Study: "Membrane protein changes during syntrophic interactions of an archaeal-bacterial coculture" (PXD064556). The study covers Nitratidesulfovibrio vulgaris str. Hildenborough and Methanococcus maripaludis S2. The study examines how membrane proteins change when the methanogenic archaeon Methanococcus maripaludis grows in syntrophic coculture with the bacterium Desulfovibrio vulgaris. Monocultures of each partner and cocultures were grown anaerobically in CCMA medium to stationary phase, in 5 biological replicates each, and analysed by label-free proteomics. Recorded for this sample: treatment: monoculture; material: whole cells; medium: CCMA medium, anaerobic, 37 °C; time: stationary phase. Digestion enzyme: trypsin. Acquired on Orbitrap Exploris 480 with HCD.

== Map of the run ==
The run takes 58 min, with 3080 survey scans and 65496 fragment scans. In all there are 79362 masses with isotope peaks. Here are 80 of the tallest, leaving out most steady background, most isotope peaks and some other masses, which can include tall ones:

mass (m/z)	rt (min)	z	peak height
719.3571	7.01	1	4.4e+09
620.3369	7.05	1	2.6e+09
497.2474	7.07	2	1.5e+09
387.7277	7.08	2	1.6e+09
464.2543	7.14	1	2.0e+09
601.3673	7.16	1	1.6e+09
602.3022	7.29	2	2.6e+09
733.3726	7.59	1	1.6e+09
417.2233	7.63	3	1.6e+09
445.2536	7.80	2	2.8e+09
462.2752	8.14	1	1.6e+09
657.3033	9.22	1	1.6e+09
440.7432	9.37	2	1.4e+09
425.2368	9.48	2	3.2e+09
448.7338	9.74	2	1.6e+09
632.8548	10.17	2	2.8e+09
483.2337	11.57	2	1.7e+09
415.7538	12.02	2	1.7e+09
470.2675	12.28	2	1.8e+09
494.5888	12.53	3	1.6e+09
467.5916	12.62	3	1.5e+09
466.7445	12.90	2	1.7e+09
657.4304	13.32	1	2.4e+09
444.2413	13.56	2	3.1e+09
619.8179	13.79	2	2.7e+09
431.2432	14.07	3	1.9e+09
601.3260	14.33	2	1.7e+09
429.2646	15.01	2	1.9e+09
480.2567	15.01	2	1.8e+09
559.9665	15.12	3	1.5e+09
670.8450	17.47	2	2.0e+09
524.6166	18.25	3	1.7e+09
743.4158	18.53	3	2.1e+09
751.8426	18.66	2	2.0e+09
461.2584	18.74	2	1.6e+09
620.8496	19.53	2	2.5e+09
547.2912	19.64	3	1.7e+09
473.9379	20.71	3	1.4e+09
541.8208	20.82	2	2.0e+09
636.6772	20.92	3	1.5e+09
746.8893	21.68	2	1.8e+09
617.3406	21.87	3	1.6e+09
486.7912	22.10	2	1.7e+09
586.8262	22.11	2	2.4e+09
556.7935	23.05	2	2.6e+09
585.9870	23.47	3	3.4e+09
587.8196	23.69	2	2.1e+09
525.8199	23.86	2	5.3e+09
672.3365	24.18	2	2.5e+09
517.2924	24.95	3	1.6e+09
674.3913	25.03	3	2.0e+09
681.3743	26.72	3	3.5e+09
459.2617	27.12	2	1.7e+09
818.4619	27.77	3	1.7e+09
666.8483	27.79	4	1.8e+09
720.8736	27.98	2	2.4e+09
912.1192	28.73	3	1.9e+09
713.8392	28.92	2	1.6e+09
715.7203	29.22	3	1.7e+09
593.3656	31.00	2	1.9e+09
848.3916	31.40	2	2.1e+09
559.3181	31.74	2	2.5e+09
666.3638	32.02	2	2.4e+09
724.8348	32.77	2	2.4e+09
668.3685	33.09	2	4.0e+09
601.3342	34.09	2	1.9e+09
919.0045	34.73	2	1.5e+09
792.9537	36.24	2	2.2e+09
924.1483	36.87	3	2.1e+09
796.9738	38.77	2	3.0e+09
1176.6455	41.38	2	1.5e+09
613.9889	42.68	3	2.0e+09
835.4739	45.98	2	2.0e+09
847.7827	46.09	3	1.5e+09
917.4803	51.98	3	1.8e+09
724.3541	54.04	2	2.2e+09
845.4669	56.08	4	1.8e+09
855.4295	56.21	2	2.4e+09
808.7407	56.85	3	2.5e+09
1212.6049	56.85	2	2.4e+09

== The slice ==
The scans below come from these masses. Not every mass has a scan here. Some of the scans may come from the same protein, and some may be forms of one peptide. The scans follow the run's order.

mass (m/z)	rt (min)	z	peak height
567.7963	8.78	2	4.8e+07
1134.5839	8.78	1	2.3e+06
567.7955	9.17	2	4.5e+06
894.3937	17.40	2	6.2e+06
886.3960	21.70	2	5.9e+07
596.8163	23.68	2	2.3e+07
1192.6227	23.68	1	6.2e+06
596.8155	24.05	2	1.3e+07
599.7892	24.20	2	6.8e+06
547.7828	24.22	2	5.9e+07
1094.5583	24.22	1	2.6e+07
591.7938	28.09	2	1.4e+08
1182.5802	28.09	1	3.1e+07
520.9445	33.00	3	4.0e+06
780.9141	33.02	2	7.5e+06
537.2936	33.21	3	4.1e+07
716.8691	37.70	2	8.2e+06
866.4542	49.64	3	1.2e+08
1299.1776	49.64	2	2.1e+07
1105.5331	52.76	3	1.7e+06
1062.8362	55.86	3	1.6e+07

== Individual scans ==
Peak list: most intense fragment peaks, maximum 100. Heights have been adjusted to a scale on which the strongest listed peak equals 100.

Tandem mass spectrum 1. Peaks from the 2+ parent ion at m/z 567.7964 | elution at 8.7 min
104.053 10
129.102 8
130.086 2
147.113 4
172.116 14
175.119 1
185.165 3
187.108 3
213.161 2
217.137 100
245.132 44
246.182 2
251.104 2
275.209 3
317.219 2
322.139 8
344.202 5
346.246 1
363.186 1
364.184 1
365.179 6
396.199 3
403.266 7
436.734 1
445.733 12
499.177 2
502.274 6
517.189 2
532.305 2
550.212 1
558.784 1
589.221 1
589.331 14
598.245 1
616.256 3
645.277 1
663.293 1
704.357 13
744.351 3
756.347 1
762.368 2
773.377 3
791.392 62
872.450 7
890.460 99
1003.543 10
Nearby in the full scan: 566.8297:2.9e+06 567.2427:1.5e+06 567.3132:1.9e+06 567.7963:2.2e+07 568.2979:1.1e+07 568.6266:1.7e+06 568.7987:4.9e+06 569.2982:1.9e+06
Interpretation: MIVSDGEGAKK
Match probability: 99%
Other possibilities: none
Matched peaks:
- imm. M, 104.053
- y1-18, 129.102
- y1-17, 130.086
- y1, 147.113
- int IV-28, 185.165
- int VS, 187.108
- int IV, 213.161
- a2, 217.137
- b2, 245.132
- y2, 275.209
- b3, 344.202
- y3, 346.246
- y8^2+, 396.199
- y4, 403.266
- y9^2+, 445.733
- y10^2+, 502.274
- y5, 532.305
- y6, 589.331
- y7, 704.357
- y8-18, 773.377
- y8, 791.392
- y9-18, 872.450
- y9, 890.460
- y10, 1003.543

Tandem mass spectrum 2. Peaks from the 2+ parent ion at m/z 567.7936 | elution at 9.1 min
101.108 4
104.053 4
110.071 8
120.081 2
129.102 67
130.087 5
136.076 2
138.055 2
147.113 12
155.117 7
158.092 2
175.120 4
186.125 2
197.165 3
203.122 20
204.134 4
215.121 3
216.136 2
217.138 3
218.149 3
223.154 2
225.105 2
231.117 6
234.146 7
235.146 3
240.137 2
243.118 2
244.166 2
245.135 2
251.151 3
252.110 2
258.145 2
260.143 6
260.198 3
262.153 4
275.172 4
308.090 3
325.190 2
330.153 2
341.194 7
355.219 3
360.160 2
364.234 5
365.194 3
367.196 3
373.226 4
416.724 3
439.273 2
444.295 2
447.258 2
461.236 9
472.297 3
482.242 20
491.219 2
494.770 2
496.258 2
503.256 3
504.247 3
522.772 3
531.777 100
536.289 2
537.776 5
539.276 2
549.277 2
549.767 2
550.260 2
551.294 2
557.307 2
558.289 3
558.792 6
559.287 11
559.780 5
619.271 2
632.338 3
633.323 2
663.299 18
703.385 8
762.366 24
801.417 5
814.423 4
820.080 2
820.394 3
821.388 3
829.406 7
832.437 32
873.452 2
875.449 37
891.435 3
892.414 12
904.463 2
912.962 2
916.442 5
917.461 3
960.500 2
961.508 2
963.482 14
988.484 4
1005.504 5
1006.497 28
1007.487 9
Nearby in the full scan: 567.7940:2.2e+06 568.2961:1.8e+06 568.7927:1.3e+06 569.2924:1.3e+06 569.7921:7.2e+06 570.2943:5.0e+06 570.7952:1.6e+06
Interpretation: KMIVSDGEGAK
Match probability: 99%
Other possibilities: none
Matched peaks:
- a1, 101.108
- imm. M, 104.053
- y1-18, 129.102
- y1-17, 130.087
- y1, 147.113
- y2, 218.149
- b2-17, 243.118
- y3-17, 258.145
- b2, 260.143
- y3, 275.172
- b3-18, 355.219
- b3, 373.226
- y5, 461.236
- b4, 472.297
- p-18^2+, 558.792
- p-17^2+, 559.287
- y7, 663.299
- y8, 762.366
- y9, 875.449
- b10, 988.484
- y10, 1006.497

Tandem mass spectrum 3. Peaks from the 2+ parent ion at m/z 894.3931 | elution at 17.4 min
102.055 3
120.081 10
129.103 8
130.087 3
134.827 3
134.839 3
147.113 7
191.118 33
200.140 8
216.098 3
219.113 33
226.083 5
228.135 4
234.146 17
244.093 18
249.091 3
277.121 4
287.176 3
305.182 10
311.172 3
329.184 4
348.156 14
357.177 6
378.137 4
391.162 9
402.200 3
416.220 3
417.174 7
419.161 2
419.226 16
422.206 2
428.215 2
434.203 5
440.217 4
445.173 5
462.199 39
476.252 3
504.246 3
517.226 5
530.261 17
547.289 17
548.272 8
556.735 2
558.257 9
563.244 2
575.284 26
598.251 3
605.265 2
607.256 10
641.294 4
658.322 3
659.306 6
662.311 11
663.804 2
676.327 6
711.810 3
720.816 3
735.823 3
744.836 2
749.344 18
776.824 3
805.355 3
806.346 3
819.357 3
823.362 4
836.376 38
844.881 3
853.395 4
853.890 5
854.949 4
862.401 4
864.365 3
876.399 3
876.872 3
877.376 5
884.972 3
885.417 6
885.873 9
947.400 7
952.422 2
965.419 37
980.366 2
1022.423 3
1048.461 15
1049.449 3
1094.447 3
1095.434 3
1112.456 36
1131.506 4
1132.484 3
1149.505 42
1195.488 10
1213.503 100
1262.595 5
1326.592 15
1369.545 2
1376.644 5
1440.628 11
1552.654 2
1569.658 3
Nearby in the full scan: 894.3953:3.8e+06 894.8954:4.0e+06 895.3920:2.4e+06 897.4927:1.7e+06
Interpretation: AFENITM[Oxidation]ESSNENASK
Match probability: 99%
Other possibilities: none
Matched peaks:
- imm. E, 102.055
- imm. F, 120.081
- y1-18, 129.103
- y1-17, 130.087
- y1, 147.113
- a2, 191.118
- int NI-28, 200.140
- int EN-28, 216.098
- b2, 219.113
- int EN-18, 226.083
- int NI, 228.135
- y2, 234.146
- int EN, 244.093
- int TM[Oxidation], 249.091
- int FE, 277.121
- y3, 305.182
- int NIT-18, 311.172
- int NIT, 329.184
- b3, 348.156
- int ENI, 357.177
- int TM[Oxidation]E, 378.137
- int FEN, 391.162
- y4-17, 402.200
- y4, 419.226
- a4, 434.203
- b4-17, 445.173
- b4, 462.199
- int FENI, 504.246
- y5-18, 530.261
- a5, 547.289
- y5, 548.272
- y10^2+, 556.735
- b5-17, 558.257
- b5, 575.284
- y11-18^2+, 598.251
- y11^2+, 607.256
- b6-18, 658.322
- b6-17, 659.306
- y6, 662.311
- y12^2+, 663.804
- b6, 676.327
- y13-18^2+, 711.810
- y13^2+, 720.816
- y7, 749.344
- y14-17^2+, 776.824
- b7-18, 805.355
- b7-17, 806.346
- y8-17, 819.357
- b7, 823.362
- y8, 836.376
- p-17^2+, 885.873
- y9-18, 947.400
- y9, 965.419
- b9-17, 1022.423
- y10-64, 1048.461
- y10-18, 1094.447
- y10-17, 1095.434
- y10, 1112.456
- y11-64, 1149.505
- y11-18, 1195.488
- y11, 1213.503
- y12-64, 1262.595
- y12, 1326.592
- y13, 1440.628
- y14-17, 1552.654

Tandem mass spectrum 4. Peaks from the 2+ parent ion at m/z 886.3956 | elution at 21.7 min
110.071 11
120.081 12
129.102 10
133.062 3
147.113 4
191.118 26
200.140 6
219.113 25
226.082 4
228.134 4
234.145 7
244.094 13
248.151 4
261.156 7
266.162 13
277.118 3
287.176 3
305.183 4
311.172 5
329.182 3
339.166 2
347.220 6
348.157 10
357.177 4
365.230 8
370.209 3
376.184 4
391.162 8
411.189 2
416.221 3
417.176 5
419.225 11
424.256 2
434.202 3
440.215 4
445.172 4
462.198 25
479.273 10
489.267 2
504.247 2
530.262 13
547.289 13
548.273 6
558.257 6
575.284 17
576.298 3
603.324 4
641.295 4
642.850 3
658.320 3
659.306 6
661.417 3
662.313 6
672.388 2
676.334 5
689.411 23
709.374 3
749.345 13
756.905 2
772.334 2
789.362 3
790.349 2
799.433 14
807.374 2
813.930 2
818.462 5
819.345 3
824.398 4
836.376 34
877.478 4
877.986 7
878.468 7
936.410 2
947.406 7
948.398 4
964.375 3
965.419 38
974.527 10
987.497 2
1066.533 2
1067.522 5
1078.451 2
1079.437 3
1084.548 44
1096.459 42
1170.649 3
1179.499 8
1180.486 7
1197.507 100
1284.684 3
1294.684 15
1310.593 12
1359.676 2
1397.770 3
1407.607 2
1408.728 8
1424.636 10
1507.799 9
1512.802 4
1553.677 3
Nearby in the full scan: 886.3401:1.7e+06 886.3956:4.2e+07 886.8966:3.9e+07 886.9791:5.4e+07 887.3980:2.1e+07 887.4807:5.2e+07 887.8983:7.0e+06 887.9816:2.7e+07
Relative to scan 3, this peptide measures about 16.00 Da lighter. Recurring here: that scan's y2, y3, y4, y5, y6, y7, y8 and y9. Shifted by that mass: that scan's b7 to 807.374, y10 to 1096.459, y11 to 1197.507, y12 to 1310.593, y13 to 1424.636.
Interpretation: AFENITMESSNENASK
Match probability: 99%
Other possibilities: none
Matched peaks:
- imm. F, 120.081
- y1-18, 129.102
- y1, 147.113
- a2, 191.118
- int NI-28, 200.140
- b2, 219.113
- int EN-18, 226.082
- int NI, 228.134
- y2, 234.145
- int EN, 244.094
- int FE, 277.118
- y3-18, 287.176
- y3, 305.183
- int NIT-18, 311.172
- int NIT, 329.182
- int ENI-18, 339.166
- b3, 348.157
- int ENI, 357.177
- int FEN, 391.162
- y4, 419.225
- a4, 434.202
- b4-17, 445.172
- b4, 462.198
- int FENI, 504.247
- y5-18, 530.262
- a5, 547.289
- y5, 548.273
- b5-17, 558.257
- b5, 575.284
- b6-18, 658.320
- b6-17, 659.306
- y6, 662.313
- b6, 676.334
- y7, 749.345
- b7-18, 789.362
- b7-17, 790.349
- b7, 807.374
- y8-17, 819.345
- y8, 836.376
- b8, 936.410
- y9-18, 947.406
- y9-17, 948.398
- y9, 965.419
- y10-18, 1078.451
- y10-17, 1079.437
- y10, 1096.459
- y11-18, 1179.499
- y11-17, 1180.486
- y11, 1197.507
- y12, 1310.593
- y13-17, 1407.607
- y13, 1424.636
- y14, 1553.677
Further peaks fit a co-eluting peptide: HKVNPIPGMPVNIDNK [z=2] - y2 261.156, b2 266.162, b3 365.230, y3 376.184, b4 479.273, y4 489.267, b6 689.411, y7 799.433, b9 974.527, y9 987.497, y10 1084.548, b11 1170.649, b12 1284.684, y12 1294.684, b13 1397.770, y13 1408.728, y14 1507.799, b14 1512.802

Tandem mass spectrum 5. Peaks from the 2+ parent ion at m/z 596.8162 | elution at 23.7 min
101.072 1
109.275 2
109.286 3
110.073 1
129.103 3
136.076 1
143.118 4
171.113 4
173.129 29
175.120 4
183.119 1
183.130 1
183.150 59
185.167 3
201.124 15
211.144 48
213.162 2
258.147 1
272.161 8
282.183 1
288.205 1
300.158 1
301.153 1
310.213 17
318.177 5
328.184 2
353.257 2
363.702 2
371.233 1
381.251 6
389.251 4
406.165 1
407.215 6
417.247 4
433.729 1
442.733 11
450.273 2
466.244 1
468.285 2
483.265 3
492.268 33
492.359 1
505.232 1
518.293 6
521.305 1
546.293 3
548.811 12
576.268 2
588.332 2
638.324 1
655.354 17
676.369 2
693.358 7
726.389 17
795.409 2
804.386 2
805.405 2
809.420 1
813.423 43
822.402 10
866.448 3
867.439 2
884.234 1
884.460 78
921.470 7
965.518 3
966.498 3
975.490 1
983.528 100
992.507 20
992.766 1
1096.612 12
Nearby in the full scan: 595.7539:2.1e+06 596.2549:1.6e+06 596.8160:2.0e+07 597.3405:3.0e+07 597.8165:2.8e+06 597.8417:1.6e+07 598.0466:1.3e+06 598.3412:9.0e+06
Interpretation: TVAVEFEVNGK
Match probability: 99%
Other possibilities: none
Matched peaks:
- y1-18, 129.103
- a2, 173.129
- b2, 201.124
- b3, 272.161
- y3-17, 301.153
- y3, 318.177
- b4, 371.233
- y4, 417.247
- y5, 546.293
- y6, 693.358
- y7-18, 804.386
- y7, 822.402
- y8, 921.470
- y9-17, 975.490
- y9, 992.507

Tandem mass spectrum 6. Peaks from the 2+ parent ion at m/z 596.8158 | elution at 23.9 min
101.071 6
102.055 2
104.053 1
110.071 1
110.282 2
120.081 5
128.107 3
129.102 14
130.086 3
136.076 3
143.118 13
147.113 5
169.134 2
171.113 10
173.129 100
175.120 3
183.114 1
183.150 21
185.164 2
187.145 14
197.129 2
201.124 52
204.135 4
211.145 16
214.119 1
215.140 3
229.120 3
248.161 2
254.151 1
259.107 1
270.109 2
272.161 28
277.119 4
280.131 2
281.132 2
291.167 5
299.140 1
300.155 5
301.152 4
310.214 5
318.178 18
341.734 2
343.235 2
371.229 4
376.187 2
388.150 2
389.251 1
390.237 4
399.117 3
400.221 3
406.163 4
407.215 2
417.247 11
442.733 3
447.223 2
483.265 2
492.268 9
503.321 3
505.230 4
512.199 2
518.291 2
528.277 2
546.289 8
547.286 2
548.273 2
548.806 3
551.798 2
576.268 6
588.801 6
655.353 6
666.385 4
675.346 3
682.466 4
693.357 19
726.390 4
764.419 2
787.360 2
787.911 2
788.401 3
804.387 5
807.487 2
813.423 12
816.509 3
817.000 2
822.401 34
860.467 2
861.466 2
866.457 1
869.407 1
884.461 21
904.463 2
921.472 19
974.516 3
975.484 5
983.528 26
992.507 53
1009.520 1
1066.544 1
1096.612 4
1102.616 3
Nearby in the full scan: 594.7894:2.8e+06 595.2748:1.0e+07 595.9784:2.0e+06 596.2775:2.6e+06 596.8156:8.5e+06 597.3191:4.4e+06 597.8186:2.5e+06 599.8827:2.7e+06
The same precursor as scan 5 and at about the same time. Recurring here: scan 5's b4, y3, y4, y5, y6, y7, y8 and y9.
Interpretation: TVAVEFEVNGK
Match probability: 99%
Other possibilities: none
Matched peaks:
- imm. E, 102.055
- imm. F, 120.081
- y1-18, 129.102
- y1-17, 130.086
- int VA-28, 143.118
- y1, 147.113
- int VA, 171.113
- a2, 173.129
- b2-18, 183.114
- b2, 201.124
- y2, 204.135
- int VN, 214.119
- int VE, 229.120
- b3-18, 254.151
- int EF-18, 259.107
- b3, 272.161
- int EF, 277.119
- int AVE, 300.155
- y3-17, 301.152
- y3, 318.178
- a4, 343.235
- b4, 371.229
- int VEF, 376.187
- int EFE-18, 388.150
- y4-17, 400.221
- int EFE, 406.163
- y4, 417.247
- int AVEF, 447.223
- int VEFE, 505.230
- y5-18, 528.277
- y5, 546.289
- y6-18, 675.346
- y6, 693.357
- y7-18, 804.387
- y7, 822.401
- y8, 921.472
- y9-17, 975.484
- y9, 992.507
Further peaks fit a co-eluting peptide: QGDDLYLVGSK [z=2] - y3 291.167, y4 390.237, y5 503.321, y6 666.385, y9 1009.520, y10 1066.544

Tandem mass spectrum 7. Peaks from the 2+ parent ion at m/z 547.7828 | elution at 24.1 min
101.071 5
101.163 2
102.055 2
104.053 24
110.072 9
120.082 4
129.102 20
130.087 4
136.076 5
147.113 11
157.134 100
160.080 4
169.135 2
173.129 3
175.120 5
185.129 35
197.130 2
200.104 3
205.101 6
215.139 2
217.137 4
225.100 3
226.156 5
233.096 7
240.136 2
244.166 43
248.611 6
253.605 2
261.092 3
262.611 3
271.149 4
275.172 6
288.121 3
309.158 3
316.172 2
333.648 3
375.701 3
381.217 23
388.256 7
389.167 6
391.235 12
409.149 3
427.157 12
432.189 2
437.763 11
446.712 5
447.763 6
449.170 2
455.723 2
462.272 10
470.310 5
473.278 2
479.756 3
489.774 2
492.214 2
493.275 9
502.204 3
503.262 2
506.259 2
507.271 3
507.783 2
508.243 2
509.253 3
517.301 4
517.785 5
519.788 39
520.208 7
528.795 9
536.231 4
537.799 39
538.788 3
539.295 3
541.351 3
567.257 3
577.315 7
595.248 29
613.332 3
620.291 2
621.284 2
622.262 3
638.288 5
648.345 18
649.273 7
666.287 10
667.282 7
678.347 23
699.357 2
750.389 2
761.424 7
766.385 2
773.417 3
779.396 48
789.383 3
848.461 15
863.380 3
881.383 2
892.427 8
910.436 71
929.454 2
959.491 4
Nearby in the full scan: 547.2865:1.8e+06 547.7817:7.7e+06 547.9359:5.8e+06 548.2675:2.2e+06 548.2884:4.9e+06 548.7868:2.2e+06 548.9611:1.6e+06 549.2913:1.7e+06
Interpretation: AIMTTDAFPK
Match probability: 99%
Other possibilities: none
Matched peaks:
- imm. M, 104.053
- imm. F, 120.082
- y1-18, 129.102
- y1-17, 130.087
- y1, 147.113
- a2, 157.134
- b2, 185.129
- int MT-28, 205.101
- y2-18, 226.156
- int MT, 233.096
- y2, 244.166
- int TDA, 288.121
- b3, 316.172
- int TTDA, 389.167
- y3, 391.235
- y8-18^2+, 446.712
- int MTTD, 449.170
- y8^2+, 455.723
- y4, 462.272
- y9-18^2+, 503.262
- y6, 678.347
- y7, 779.396
- y8-18, 892.427
- y8, 910.436
Further peaks fit a co-eluting peptide: HSDSPAAQSIMELGAK [z=3] - b2 225.100, y3 275.172, y4 388.256, b4 427.157, y5 517.301, b6 595.248, b7 666.287, y7 761.424, y8 848.461, b9 881.383

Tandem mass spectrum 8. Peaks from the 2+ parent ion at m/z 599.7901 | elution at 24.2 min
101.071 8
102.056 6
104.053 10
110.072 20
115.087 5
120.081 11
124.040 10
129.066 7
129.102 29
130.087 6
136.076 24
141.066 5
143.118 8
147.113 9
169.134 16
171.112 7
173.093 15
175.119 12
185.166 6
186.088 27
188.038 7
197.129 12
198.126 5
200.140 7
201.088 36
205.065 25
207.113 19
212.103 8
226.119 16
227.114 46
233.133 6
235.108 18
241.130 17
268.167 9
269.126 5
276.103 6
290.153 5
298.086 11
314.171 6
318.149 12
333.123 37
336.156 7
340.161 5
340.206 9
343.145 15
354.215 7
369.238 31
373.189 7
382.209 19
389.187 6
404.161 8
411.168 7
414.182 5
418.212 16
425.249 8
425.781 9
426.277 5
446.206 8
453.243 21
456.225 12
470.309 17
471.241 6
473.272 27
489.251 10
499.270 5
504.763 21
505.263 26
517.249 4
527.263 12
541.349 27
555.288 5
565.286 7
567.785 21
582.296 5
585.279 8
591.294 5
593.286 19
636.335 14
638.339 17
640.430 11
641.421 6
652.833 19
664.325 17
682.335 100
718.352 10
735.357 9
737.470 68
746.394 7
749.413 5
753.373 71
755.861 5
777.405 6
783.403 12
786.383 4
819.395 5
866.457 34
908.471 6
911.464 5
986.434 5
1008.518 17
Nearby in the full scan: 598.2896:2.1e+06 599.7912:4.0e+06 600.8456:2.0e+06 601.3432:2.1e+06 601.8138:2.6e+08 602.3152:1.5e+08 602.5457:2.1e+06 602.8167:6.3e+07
Interpretation: GAGM[Oxidation]IAPNMLHA
Match probability: 99%
Other possibilities: none
Matched peaks:
- a2, 101.071
- imm. M, 104.053
- imm. H, 110.072
- b2, 129.066
- b3, 186.088
- y2, 227.114
- b4-64, 269.126
- int AGM[Oxidation], 276.103
- int GM[Oxidation]I, 318.149
- b4, 333.123
- int PNM, 343.145
- b5-64, 382.209
- int AGM[Oxidation]I, 389.187
- int APNM, 414.182
- a5, 418.212
- b5, 446.206
- int PNML, 456.225
- y4, 471.241
- a6, 489.251
- b6, 517.249
- y5, 585.279
- int PNMLH, 593.286
- y6, 682.335
- y7, 753.373
- y8, 866.457
- b10-64, 908.471

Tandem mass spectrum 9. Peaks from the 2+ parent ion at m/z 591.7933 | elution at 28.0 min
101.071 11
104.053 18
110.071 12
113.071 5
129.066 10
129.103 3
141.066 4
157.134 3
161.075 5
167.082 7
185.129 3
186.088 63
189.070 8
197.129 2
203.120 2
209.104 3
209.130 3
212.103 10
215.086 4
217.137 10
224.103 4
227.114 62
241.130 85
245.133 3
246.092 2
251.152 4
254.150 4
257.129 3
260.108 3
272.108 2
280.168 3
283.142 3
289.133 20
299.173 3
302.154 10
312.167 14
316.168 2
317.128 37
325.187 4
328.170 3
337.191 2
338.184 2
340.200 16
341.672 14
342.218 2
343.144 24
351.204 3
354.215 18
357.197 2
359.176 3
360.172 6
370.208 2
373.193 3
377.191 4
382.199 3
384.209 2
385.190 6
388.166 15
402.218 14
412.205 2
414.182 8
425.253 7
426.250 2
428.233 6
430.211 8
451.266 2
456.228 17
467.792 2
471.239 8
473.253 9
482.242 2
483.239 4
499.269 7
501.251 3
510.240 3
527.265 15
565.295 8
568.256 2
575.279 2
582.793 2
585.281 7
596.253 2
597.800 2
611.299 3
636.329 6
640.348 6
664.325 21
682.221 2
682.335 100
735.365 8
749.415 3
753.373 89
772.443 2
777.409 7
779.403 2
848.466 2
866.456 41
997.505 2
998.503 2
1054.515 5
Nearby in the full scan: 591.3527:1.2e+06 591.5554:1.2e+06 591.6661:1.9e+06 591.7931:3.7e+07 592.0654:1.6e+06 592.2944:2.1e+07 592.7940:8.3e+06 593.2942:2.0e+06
Against scan 8, the neutral mass is about 15.99 Da lighter. Shared peaks include that scan's b2, b3, y2, y4, y5, y6, y7 and y8. Moved by the same mass: scan 8's b4 to 317.128, b5 to 430.211, b6 to 501.251.
Interpretation: GAGMIAPNMLHA
Match probability: 99%
Other possibilities: none
Matched peaks:
- a2, 101.071
- imm. M, 104.053
- imm. H, 110.071
- b2, 129.066
- int IA-28, 157.134
- int GM-28, 161.075
- int IA, 185.129
- b3, 186.088
- int GM, 189.070
- y2-18, 209.104
- int PN, 212.103
- int MI-28, 217.137
- y2, 227.114
- int MI, 245.133
- int NM, 246.092
- int LH, 251.152
- int AGM, 260.108
- int APN, 283.142
- a4, 289.133
- int GMI, 302.154
- int MIA, 316.168
- b4, 317.128
- y3, 340.200
- y6^2+, 341.672
- int PNM, 343.144
- int NML, 359.176
- int AGMI, 373.193
- y7^2+, 377.191
- a5, 402.218
- b5-18, 412.205
- int APNM, 414.182
- b5, 430.211
- int PNML, 456.228
- y4, 471.239
- a6, 473.253
- b6-18, 483.239
- b6, 501.251
- y5-17, 568.256
- p-18^2+, 582.793
- y5, 585.281
- y6, 682.335
- y7, 753.373
- y8, 866.456
- y9, 997.505
- y9 isotope, 998.503
- y10, 1054.515

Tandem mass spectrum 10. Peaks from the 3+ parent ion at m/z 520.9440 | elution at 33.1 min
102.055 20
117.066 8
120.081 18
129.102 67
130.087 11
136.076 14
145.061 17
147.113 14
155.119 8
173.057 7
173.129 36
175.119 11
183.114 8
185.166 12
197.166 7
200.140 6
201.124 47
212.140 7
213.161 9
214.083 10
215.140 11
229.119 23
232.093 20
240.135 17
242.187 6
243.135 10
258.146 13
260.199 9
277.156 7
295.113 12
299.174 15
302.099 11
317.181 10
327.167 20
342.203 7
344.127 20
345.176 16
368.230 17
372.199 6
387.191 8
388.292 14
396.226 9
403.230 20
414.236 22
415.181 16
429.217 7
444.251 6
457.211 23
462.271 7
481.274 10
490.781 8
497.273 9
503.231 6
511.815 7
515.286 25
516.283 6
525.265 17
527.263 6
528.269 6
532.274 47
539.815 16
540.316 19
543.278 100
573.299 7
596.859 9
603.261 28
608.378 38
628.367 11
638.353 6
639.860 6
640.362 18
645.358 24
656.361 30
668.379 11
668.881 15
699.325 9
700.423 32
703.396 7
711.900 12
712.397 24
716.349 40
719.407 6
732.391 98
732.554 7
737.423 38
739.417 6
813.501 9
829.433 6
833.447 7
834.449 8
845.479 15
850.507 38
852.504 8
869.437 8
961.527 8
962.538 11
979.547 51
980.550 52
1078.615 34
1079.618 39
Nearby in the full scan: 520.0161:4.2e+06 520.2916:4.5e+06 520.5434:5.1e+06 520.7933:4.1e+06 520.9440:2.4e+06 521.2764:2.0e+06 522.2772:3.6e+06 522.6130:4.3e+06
Interpretation: KMPMDIISLEVER
Match probability: 99%
Other possibilities: none
Matched peaks:
- imm. E, 102.055
- y1, 175.119
- y3, 403.230
- y7-18^2+, 414.236
- y4, 532.274
- b5, 603.261
- y5, 645.358
- b6-17, 699.325
- b6, 716.349
- y6, 732.391
- b7, 829.433
- y7, 845.479
Further peaks fit a co-eluting peptide: KIGDEISGSIVELEGYKLK [z=4] - y1 147.113, b2 242.187, y2 260.199, y3 388.292, b5 543.278, y5 608.378, b6 656.361, y6 737.423, y7 850.507, y8 979.547, y9 1078.615

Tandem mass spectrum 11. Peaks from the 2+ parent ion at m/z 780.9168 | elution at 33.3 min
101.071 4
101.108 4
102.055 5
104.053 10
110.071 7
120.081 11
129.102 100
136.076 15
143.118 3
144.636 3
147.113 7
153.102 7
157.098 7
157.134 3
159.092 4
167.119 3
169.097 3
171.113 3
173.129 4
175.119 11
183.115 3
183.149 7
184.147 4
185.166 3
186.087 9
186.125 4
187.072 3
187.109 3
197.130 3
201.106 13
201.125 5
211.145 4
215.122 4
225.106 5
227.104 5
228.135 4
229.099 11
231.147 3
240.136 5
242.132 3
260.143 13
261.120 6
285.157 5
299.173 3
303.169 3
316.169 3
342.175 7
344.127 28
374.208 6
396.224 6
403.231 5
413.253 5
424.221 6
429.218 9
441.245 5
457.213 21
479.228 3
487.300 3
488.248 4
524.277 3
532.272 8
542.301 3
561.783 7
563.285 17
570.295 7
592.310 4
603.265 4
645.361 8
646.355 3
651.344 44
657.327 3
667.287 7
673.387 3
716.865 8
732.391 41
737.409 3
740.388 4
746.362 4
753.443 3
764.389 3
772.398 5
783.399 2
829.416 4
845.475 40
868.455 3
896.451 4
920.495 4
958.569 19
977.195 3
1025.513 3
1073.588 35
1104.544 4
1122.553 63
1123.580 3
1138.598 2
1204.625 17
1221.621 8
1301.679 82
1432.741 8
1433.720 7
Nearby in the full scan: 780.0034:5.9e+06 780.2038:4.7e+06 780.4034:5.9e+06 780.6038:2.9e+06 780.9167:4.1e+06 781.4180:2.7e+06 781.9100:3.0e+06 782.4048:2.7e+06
Same neutral mass as scan 10, at another charge and at about the same time. Recurring here: scan 10's b5, y1, y3, y4, y5, y6 and y7.
Interpretation: KMPMDIISLEVER
Match probability: 99%
Other possibilities: none
Matched peaks:
- a1, 101.108
- imm. E, 102.055
- imm. M, 104.053
- y1, 175.119
- b2-18, 242.132
- b2, 260.143
- int PMD, 344.127
- y3, 403.231
- int PMDI, 457.213
- y4, 532.272
- int PMDII, 570.295
- b5, 603.265
- y5, 645.361
- y11^2+, 651.344
- int PMDIIS, 657.327
- y12^2+, 716.865
- y6, 732.391
- p-17^2+, 772.398
- y7, 845.475
- y9, 1073.588
- y10, 1204.625
- y11, 1301.679
Further peaks fit a co-eluting peptide: GVGQVPEIMQFTEK [z=2] - y1 147.113, b2 157.098, b5 441.245, y4 524.277, y7 896.451, y9 1122.553, y10 1221.621

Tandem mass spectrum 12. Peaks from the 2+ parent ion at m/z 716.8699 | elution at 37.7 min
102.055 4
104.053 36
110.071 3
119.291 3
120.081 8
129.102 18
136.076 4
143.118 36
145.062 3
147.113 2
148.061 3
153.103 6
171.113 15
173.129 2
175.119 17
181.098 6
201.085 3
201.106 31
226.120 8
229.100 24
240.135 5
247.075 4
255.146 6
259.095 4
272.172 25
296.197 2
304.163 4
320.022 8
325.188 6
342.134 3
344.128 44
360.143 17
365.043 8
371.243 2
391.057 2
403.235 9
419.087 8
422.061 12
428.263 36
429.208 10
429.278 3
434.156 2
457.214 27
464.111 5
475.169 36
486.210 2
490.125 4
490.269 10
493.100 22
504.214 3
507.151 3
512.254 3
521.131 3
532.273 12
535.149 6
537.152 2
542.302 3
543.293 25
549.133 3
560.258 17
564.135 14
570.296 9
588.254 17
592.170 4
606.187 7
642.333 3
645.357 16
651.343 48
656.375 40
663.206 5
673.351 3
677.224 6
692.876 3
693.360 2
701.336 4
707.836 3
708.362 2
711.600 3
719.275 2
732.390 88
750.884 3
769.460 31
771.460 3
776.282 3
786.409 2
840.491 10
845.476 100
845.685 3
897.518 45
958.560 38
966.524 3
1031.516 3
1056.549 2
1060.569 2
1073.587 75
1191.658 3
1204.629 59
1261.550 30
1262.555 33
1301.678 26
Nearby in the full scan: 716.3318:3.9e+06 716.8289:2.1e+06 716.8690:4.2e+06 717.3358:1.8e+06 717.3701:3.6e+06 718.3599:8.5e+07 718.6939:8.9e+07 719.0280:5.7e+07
Against scan 10, the neutral mass is about 128.08 Da lighter. Shared peaks include that scan's y1, y3, y4, y5, y6 and y7. Shifted by that mass: that scan's b5 to 475.169 (b4 here), b6 to 588.254 (b5 here), b7 to 701.336 (b6 here).
Interpretation: MPMDIISLEVER
Match probability: 90%
Other possibilities: none
Matched peaks:
- imm. E, 102.055
- imm. M, 104.053
- y1, 175.119
- a2, 201.106
- b2, 229.100
- int MD, 247.075
- y2, 304.163
- b3-18, 342.134
- int PMD, 344.128
- b3, 360.143
- y3, 403.235
- int PMDI, 457.214
- b4, 475.169
- y4, 532.273
- a5, 560.258
- int PMDII, 570.296
- b5, 588.254
- y11-18^2+, 642.333
- y5, 645.357
- y11^2+, 651.343
- b6, 701.336
- y6, 732.390
- y7, 845.476
- y8, 958.560
- y9-17, 1056.549
- y9, 1073.587
- y10, 1204.629
- y11, 1301.678

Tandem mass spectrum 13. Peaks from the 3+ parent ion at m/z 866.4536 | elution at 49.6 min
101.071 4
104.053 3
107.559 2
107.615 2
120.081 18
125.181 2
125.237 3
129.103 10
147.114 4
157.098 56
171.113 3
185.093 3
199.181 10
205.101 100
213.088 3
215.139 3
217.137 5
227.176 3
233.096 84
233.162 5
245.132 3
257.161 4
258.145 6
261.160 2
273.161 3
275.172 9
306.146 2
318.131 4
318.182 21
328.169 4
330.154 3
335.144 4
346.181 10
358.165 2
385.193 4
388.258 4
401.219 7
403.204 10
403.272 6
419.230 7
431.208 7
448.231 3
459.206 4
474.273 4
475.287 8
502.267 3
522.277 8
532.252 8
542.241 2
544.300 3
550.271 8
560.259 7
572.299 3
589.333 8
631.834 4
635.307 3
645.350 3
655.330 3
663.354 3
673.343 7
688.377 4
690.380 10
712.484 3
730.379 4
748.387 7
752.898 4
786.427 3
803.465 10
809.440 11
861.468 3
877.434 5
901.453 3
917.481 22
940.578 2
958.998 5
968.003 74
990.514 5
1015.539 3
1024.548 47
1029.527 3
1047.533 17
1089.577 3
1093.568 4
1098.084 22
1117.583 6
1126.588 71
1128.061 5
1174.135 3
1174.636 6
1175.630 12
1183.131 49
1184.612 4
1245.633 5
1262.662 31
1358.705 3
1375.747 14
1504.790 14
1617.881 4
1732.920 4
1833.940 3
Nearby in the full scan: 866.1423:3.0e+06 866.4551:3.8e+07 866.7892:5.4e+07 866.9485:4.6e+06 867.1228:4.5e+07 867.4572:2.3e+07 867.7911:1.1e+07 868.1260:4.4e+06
Interpretation: TMLGFITTDIEISKEDLTNSLQK
Match probability: 99%
Other possibilities: none
Matched peaks:
- imm. Q, 101.071
- imm. M, 104.053
- imm. F, 120.081
- y1-18, 129.103
- y1, 147.114
- int LG, 171.113
- a2, 205.101
- int IT, 215.139
- int ML-28, 217.137
- b2, 233.096
- int ML, 245.132
- y2-18, 257.161
- y2-17, 258.145
- int FI, 261.160
- y2, 275.172
- int TTD, 318.131
- a3, 318.182
- b3-18, 328.169
- b3, 346.181
- int DIE, 358.165
- b4-18, 385.193
- y3, 388.258
- b4, 403.204
- int GFIT, 419.230
- int TDIE, 459.206
- y4, 475.287
- a5, 522.277
- b5, 550.271
- y5, 589.333
- y11^2+, 631.834
- b6-18, 645.350
- b6, 663.354
- y12^2+, 688.377
- y6, 690.380
- y13^2+, 752.898
- y7, 803.465
- y14^2+, 809.440
- y16^2+, 917.481
- y17-18^2+, 958.998
- y17^2+, 968.003
- y18-18^2+, 1015.539
- y18^2+, 1024.548
- y9-18, 1029.527
- y9, 1047.533
- b10, 1093.568
- y19^2+, 1098.084
- y20-18^2+, 1117.583
- y20^2+, 1126.588
- y21-18^2+, 1174.135
- y21-18^2+ isotope, 1174.636
- y10, 1175.630
- y21^2+, 1183.131
- y11-17, 1245.633
- y11, 1262.662
- y12, 1375.747
- y13, 1504.790
- y14, 1617.881
- y16, 1833.940

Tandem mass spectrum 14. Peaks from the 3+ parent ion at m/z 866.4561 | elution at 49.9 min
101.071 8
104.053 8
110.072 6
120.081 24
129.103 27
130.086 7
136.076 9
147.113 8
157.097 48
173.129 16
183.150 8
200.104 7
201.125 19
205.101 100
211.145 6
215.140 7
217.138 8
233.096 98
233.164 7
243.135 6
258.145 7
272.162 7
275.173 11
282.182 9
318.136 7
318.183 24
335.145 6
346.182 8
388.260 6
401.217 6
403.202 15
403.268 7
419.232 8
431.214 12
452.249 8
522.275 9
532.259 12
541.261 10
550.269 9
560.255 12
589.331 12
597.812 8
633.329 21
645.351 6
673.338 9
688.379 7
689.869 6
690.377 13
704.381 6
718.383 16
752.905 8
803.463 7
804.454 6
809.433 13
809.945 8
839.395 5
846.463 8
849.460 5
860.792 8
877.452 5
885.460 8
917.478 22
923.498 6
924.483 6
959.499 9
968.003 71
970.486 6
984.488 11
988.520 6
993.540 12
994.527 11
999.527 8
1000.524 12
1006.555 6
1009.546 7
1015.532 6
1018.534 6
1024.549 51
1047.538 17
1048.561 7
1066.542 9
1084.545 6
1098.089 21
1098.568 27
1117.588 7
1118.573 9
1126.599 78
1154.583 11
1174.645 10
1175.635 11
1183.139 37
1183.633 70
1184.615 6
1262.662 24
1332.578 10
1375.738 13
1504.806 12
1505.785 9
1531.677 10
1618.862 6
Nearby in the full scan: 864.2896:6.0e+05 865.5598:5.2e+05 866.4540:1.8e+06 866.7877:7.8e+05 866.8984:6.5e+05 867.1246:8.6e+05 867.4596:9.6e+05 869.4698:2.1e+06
Same precursor as scan 13 and at about the same time. Shared peaks include scan 13's y13^2+, y14^2+, y16^2+, y17^2+, y18^2+, y19^2+, y20^2+ and y21^2+.
Interpretation: TMLGFITTDIEISKEDLTNSLQK
Match probability: 99%
Other possibilities: none
Matched peaks:
- imm. Q, 101.071
- imm. M, 104.053
- imm. F, 120.081
- y1-18, 129.103
- y1-17, 130.086
- y1, 147.113
- int IS-28, 173.129
- int IS, 201.125
- a2, 205.101
- int IT, 215.140
- b2, 233.096
- int IE, 243.135
- y2-17, 258.145
- y2, 275.173
- a3, 318.183
- b3, 346.182
- y3, 388.260
- b4, 403.202
- int GFIT, 419.232
- int ITTD, 431.214
- a5, 522.275
- b5-18, 532.259
- b5, 550.269
- y5, 589.331
- b6-18, 645.351
- y12^2+, 688.379
- y6, 690.377
- y13^2+, 752.905
- y7, 803.463
- y14^2+, 809.433
- p-17^3+, 860.792
- y16^2+, 917.478
- y17-17^2+, 959.499
- y17^2+, 968.003
- y18-18^2+, 1015.532
- y18^2+, 1024.549
- y9, 1047.538
- y19^2+, 1098.089
- y20-18^2+, 1117.588
- y20^2+, 1126.599
- y10, 1175.635
- y21^2+, 1183.139
- y21^2+ isotope, 1183.633
- y11, 1262.662
- y12, 1375.738
- y13, 1504.806

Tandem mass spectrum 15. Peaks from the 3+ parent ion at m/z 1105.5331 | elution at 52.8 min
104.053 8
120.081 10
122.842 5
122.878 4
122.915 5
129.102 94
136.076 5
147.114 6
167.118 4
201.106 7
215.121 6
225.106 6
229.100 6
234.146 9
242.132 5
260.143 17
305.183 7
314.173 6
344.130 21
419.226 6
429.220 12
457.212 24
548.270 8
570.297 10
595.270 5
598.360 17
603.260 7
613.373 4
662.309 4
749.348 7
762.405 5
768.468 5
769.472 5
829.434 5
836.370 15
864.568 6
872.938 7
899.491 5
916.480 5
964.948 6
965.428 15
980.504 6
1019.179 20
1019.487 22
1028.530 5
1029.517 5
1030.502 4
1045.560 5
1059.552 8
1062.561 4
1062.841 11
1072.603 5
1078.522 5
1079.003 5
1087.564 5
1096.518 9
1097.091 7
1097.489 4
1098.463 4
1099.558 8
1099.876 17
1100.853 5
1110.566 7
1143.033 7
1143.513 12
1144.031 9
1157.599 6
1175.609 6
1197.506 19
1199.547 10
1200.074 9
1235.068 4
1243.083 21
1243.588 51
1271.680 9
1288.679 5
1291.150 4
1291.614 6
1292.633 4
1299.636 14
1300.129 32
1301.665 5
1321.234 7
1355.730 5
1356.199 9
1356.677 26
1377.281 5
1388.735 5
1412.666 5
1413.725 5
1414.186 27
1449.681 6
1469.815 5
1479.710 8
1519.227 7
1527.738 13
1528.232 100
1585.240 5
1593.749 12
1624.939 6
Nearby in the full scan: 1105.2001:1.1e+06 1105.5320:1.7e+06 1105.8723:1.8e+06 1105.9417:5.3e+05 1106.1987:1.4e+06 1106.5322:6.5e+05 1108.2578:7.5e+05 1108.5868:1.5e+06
Relative to scan 4, the neutral mass is about 1542.80 Da heavier. Shared peaks include that scan's y3, y4, y5, y6, y7, y8, y9 and y11.
Interpretation: KMPMDIISLEVERAFEN[Deamidated]ITMESSNENASK
Match probability: 90%
Other possibilities: none
Matched peaks:
- imm. M, 104.053
- imm. F, 120.081
- y1-18, 129.102
- y1, 147.114
- y2, 234.146
- b2-18, 242.132
- b2, 260.143
- y3, 305.183
- int PMD, 344.130
- y4, 419.226
- int PMDI, 457.212
- y5, 548.270
- int PMDII, 570.297
- b5, 603.260
- y6, 662.309
- y7, 749.348
- b7, 829.434
- y8, 836.370
- b8, 916.480
- y17^2+, 964.948
- y9, 965.428
- b18^2+, 1059.552
- y28^3+, 1062.841
- y19^2+, 1079.003
- p-17^3+, 1099.876
- y20^2+, 1143.513
- b20^2+, 1175.609
- y11, 1197.506
- y21^2+, 1200.074
- y22-17^2+, 1235.068
- y22^2+, 1243.588
- y23-17^2+, 1291.614
- y23^2+, 1300.129
- y24^2+, 1356.677
- y25^2+, 1414.186
- y26^2+, 1479.710
- y27-18^2+, 1519.227
- y27^2+, 1528.232
- y28-17^2+, 1585.240
- y28^2+, 1593.749

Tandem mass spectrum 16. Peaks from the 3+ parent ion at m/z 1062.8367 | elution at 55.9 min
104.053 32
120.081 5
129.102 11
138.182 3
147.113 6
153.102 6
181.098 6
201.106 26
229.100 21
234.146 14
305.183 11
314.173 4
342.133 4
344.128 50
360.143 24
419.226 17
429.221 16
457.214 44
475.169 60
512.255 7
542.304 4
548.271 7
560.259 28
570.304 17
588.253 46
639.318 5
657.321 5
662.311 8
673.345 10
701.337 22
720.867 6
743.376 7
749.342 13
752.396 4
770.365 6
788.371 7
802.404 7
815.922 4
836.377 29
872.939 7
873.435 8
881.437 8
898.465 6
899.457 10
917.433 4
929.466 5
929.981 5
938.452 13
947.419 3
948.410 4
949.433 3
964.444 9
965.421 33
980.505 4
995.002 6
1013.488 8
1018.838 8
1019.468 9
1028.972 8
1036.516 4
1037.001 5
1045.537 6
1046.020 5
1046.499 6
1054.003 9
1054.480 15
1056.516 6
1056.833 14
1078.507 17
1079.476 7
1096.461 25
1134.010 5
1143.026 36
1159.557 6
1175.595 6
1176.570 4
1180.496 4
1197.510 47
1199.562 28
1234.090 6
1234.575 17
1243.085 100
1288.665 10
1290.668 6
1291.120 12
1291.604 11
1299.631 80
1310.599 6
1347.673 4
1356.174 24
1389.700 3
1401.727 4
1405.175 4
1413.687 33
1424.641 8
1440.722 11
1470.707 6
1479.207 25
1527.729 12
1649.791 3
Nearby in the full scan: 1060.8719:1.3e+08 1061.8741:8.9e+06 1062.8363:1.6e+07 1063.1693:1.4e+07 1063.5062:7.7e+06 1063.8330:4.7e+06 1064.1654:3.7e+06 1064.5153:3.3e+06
Interpretation: MPMDIISLEVERAFENITMESSNENASK picked at isotope +1
Match probability: 99%
Other possibilities: none
Matched peaks:
- imm. M, 104.053
- imm. F, 120.081
- y1-18, 129.102
- y1, 147.113
- a2, 201.106
- b2, 229.100
- y2, 234.146
- y3, 305.183
- b3-18, 342.133
- int PMD, 344.128
- b3, 360.143
- y4, 419.226
- int PMDI, 457.214
- b4, 475.169
- y5, 548.271
- a5, 560.259
- b5, 588.253
- y6, 662.311
- a6, 673.345
- b6, 701.337
- b13^2+, 743.376
- y7, 749.342
- b7-18, 770.365
- b7, 788.371
- y8, 836.377
- b15^2+, 881.437
- b16^2+, 938.452
- y9-18, 947.419
- y17^2+, 964.444
- y9, 965.421
- b17^2+, 995.002
- y18^2+, 1028.972
- b18-18^2+, 1036.516
- b18-17^2+, 1037.001
- b18^2+, 1045.537
- p-18^3+, 1056.516
- p-17^3+, 1056.833
- y19^2+, 1078.507
- y10, 1096.461
- y20-18^2+, 1134.010
- y20^2+, 1143.026
- y11-17, 1180.496
- y11, 1197.510
- y21^2+, 1199.562
- y22-18^2+, 1234.090
- y22-17^2+, 1234.575
- y22^2+, 1243.085
- y23-17^2+, 1291.120
- y23^2+, 1299.631
- y12, 1310.599
- y24-17^2+, 1347.673
- y24^2+, 1356.174
- y25-17^2+, 1405.175
- y25^2+, 1413.687
- y13, 1424.641
- y26-17^2+, 1470.707
- y26^2+, 1479.207
- y27^2+, 1527.729

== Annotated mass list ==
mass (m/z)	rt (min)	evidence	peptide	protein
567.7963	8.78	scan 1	MIVSDGEGAKK	argJ
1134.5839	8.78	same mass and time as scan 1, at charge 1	MIVSDGEGAKK	argJ
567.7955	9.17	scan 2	KMIVSDGEGAK	argJ
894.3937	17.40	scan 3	AFENITM[Oxidation]ESSNENASK	argJ
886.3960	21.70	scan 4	AFENITMESSNENASK	argJ
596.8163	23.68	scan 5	TVAVEFEVNGK	argJ
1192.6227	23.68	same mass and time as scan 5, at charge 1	TVAVEFEVNGK	argJ
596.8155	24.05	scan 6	TVAVEFEVNGK	argJ
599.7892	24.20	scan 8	GAGM[Oxidation]IAPNMLHA	argJ
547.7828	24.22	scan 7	AIMTTDAFPK	argJ
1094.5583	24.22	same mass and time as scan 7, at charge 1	AIMTTDAFPK	argJ
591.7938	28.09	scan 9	GAGMIAPNMLHA	argJ
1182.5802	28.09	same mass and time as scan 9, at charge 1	GAGMIAPNMLHA	argJ
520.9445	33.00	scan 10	KMPMDIISLEVER	argJ
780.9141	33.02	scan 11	KMPMDIISLEVER	argJ
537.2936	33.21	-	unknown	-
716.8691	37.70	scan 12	MPMDIISLEVER	argJ
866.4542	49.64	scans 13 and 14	TMLGFITTDIEISKEDLTNSLQK	argJ
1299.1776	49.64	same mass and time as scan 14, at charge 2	TMLGFITTDIEISKEDLTNSLQK	argJ
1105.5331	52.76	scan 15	KMPMDIISLEVERAFEN[Deamidated]ITMESSNENASK	argJ
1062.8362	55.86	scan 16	MPMDIISLEVERAFENITMESSNENASK picked at isotope +1	argJ

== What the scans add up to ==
- Scans 1, 2, 3, 4, 5, 6, 7, 8, 9, 10, 11, 12, 13, 14, 15 and 16: 11 peptides of Glutamate N-acetyltransferase (argJ, P62065). These scans cover residues 118-167, 177-211 and 264-275 of its 408 residues.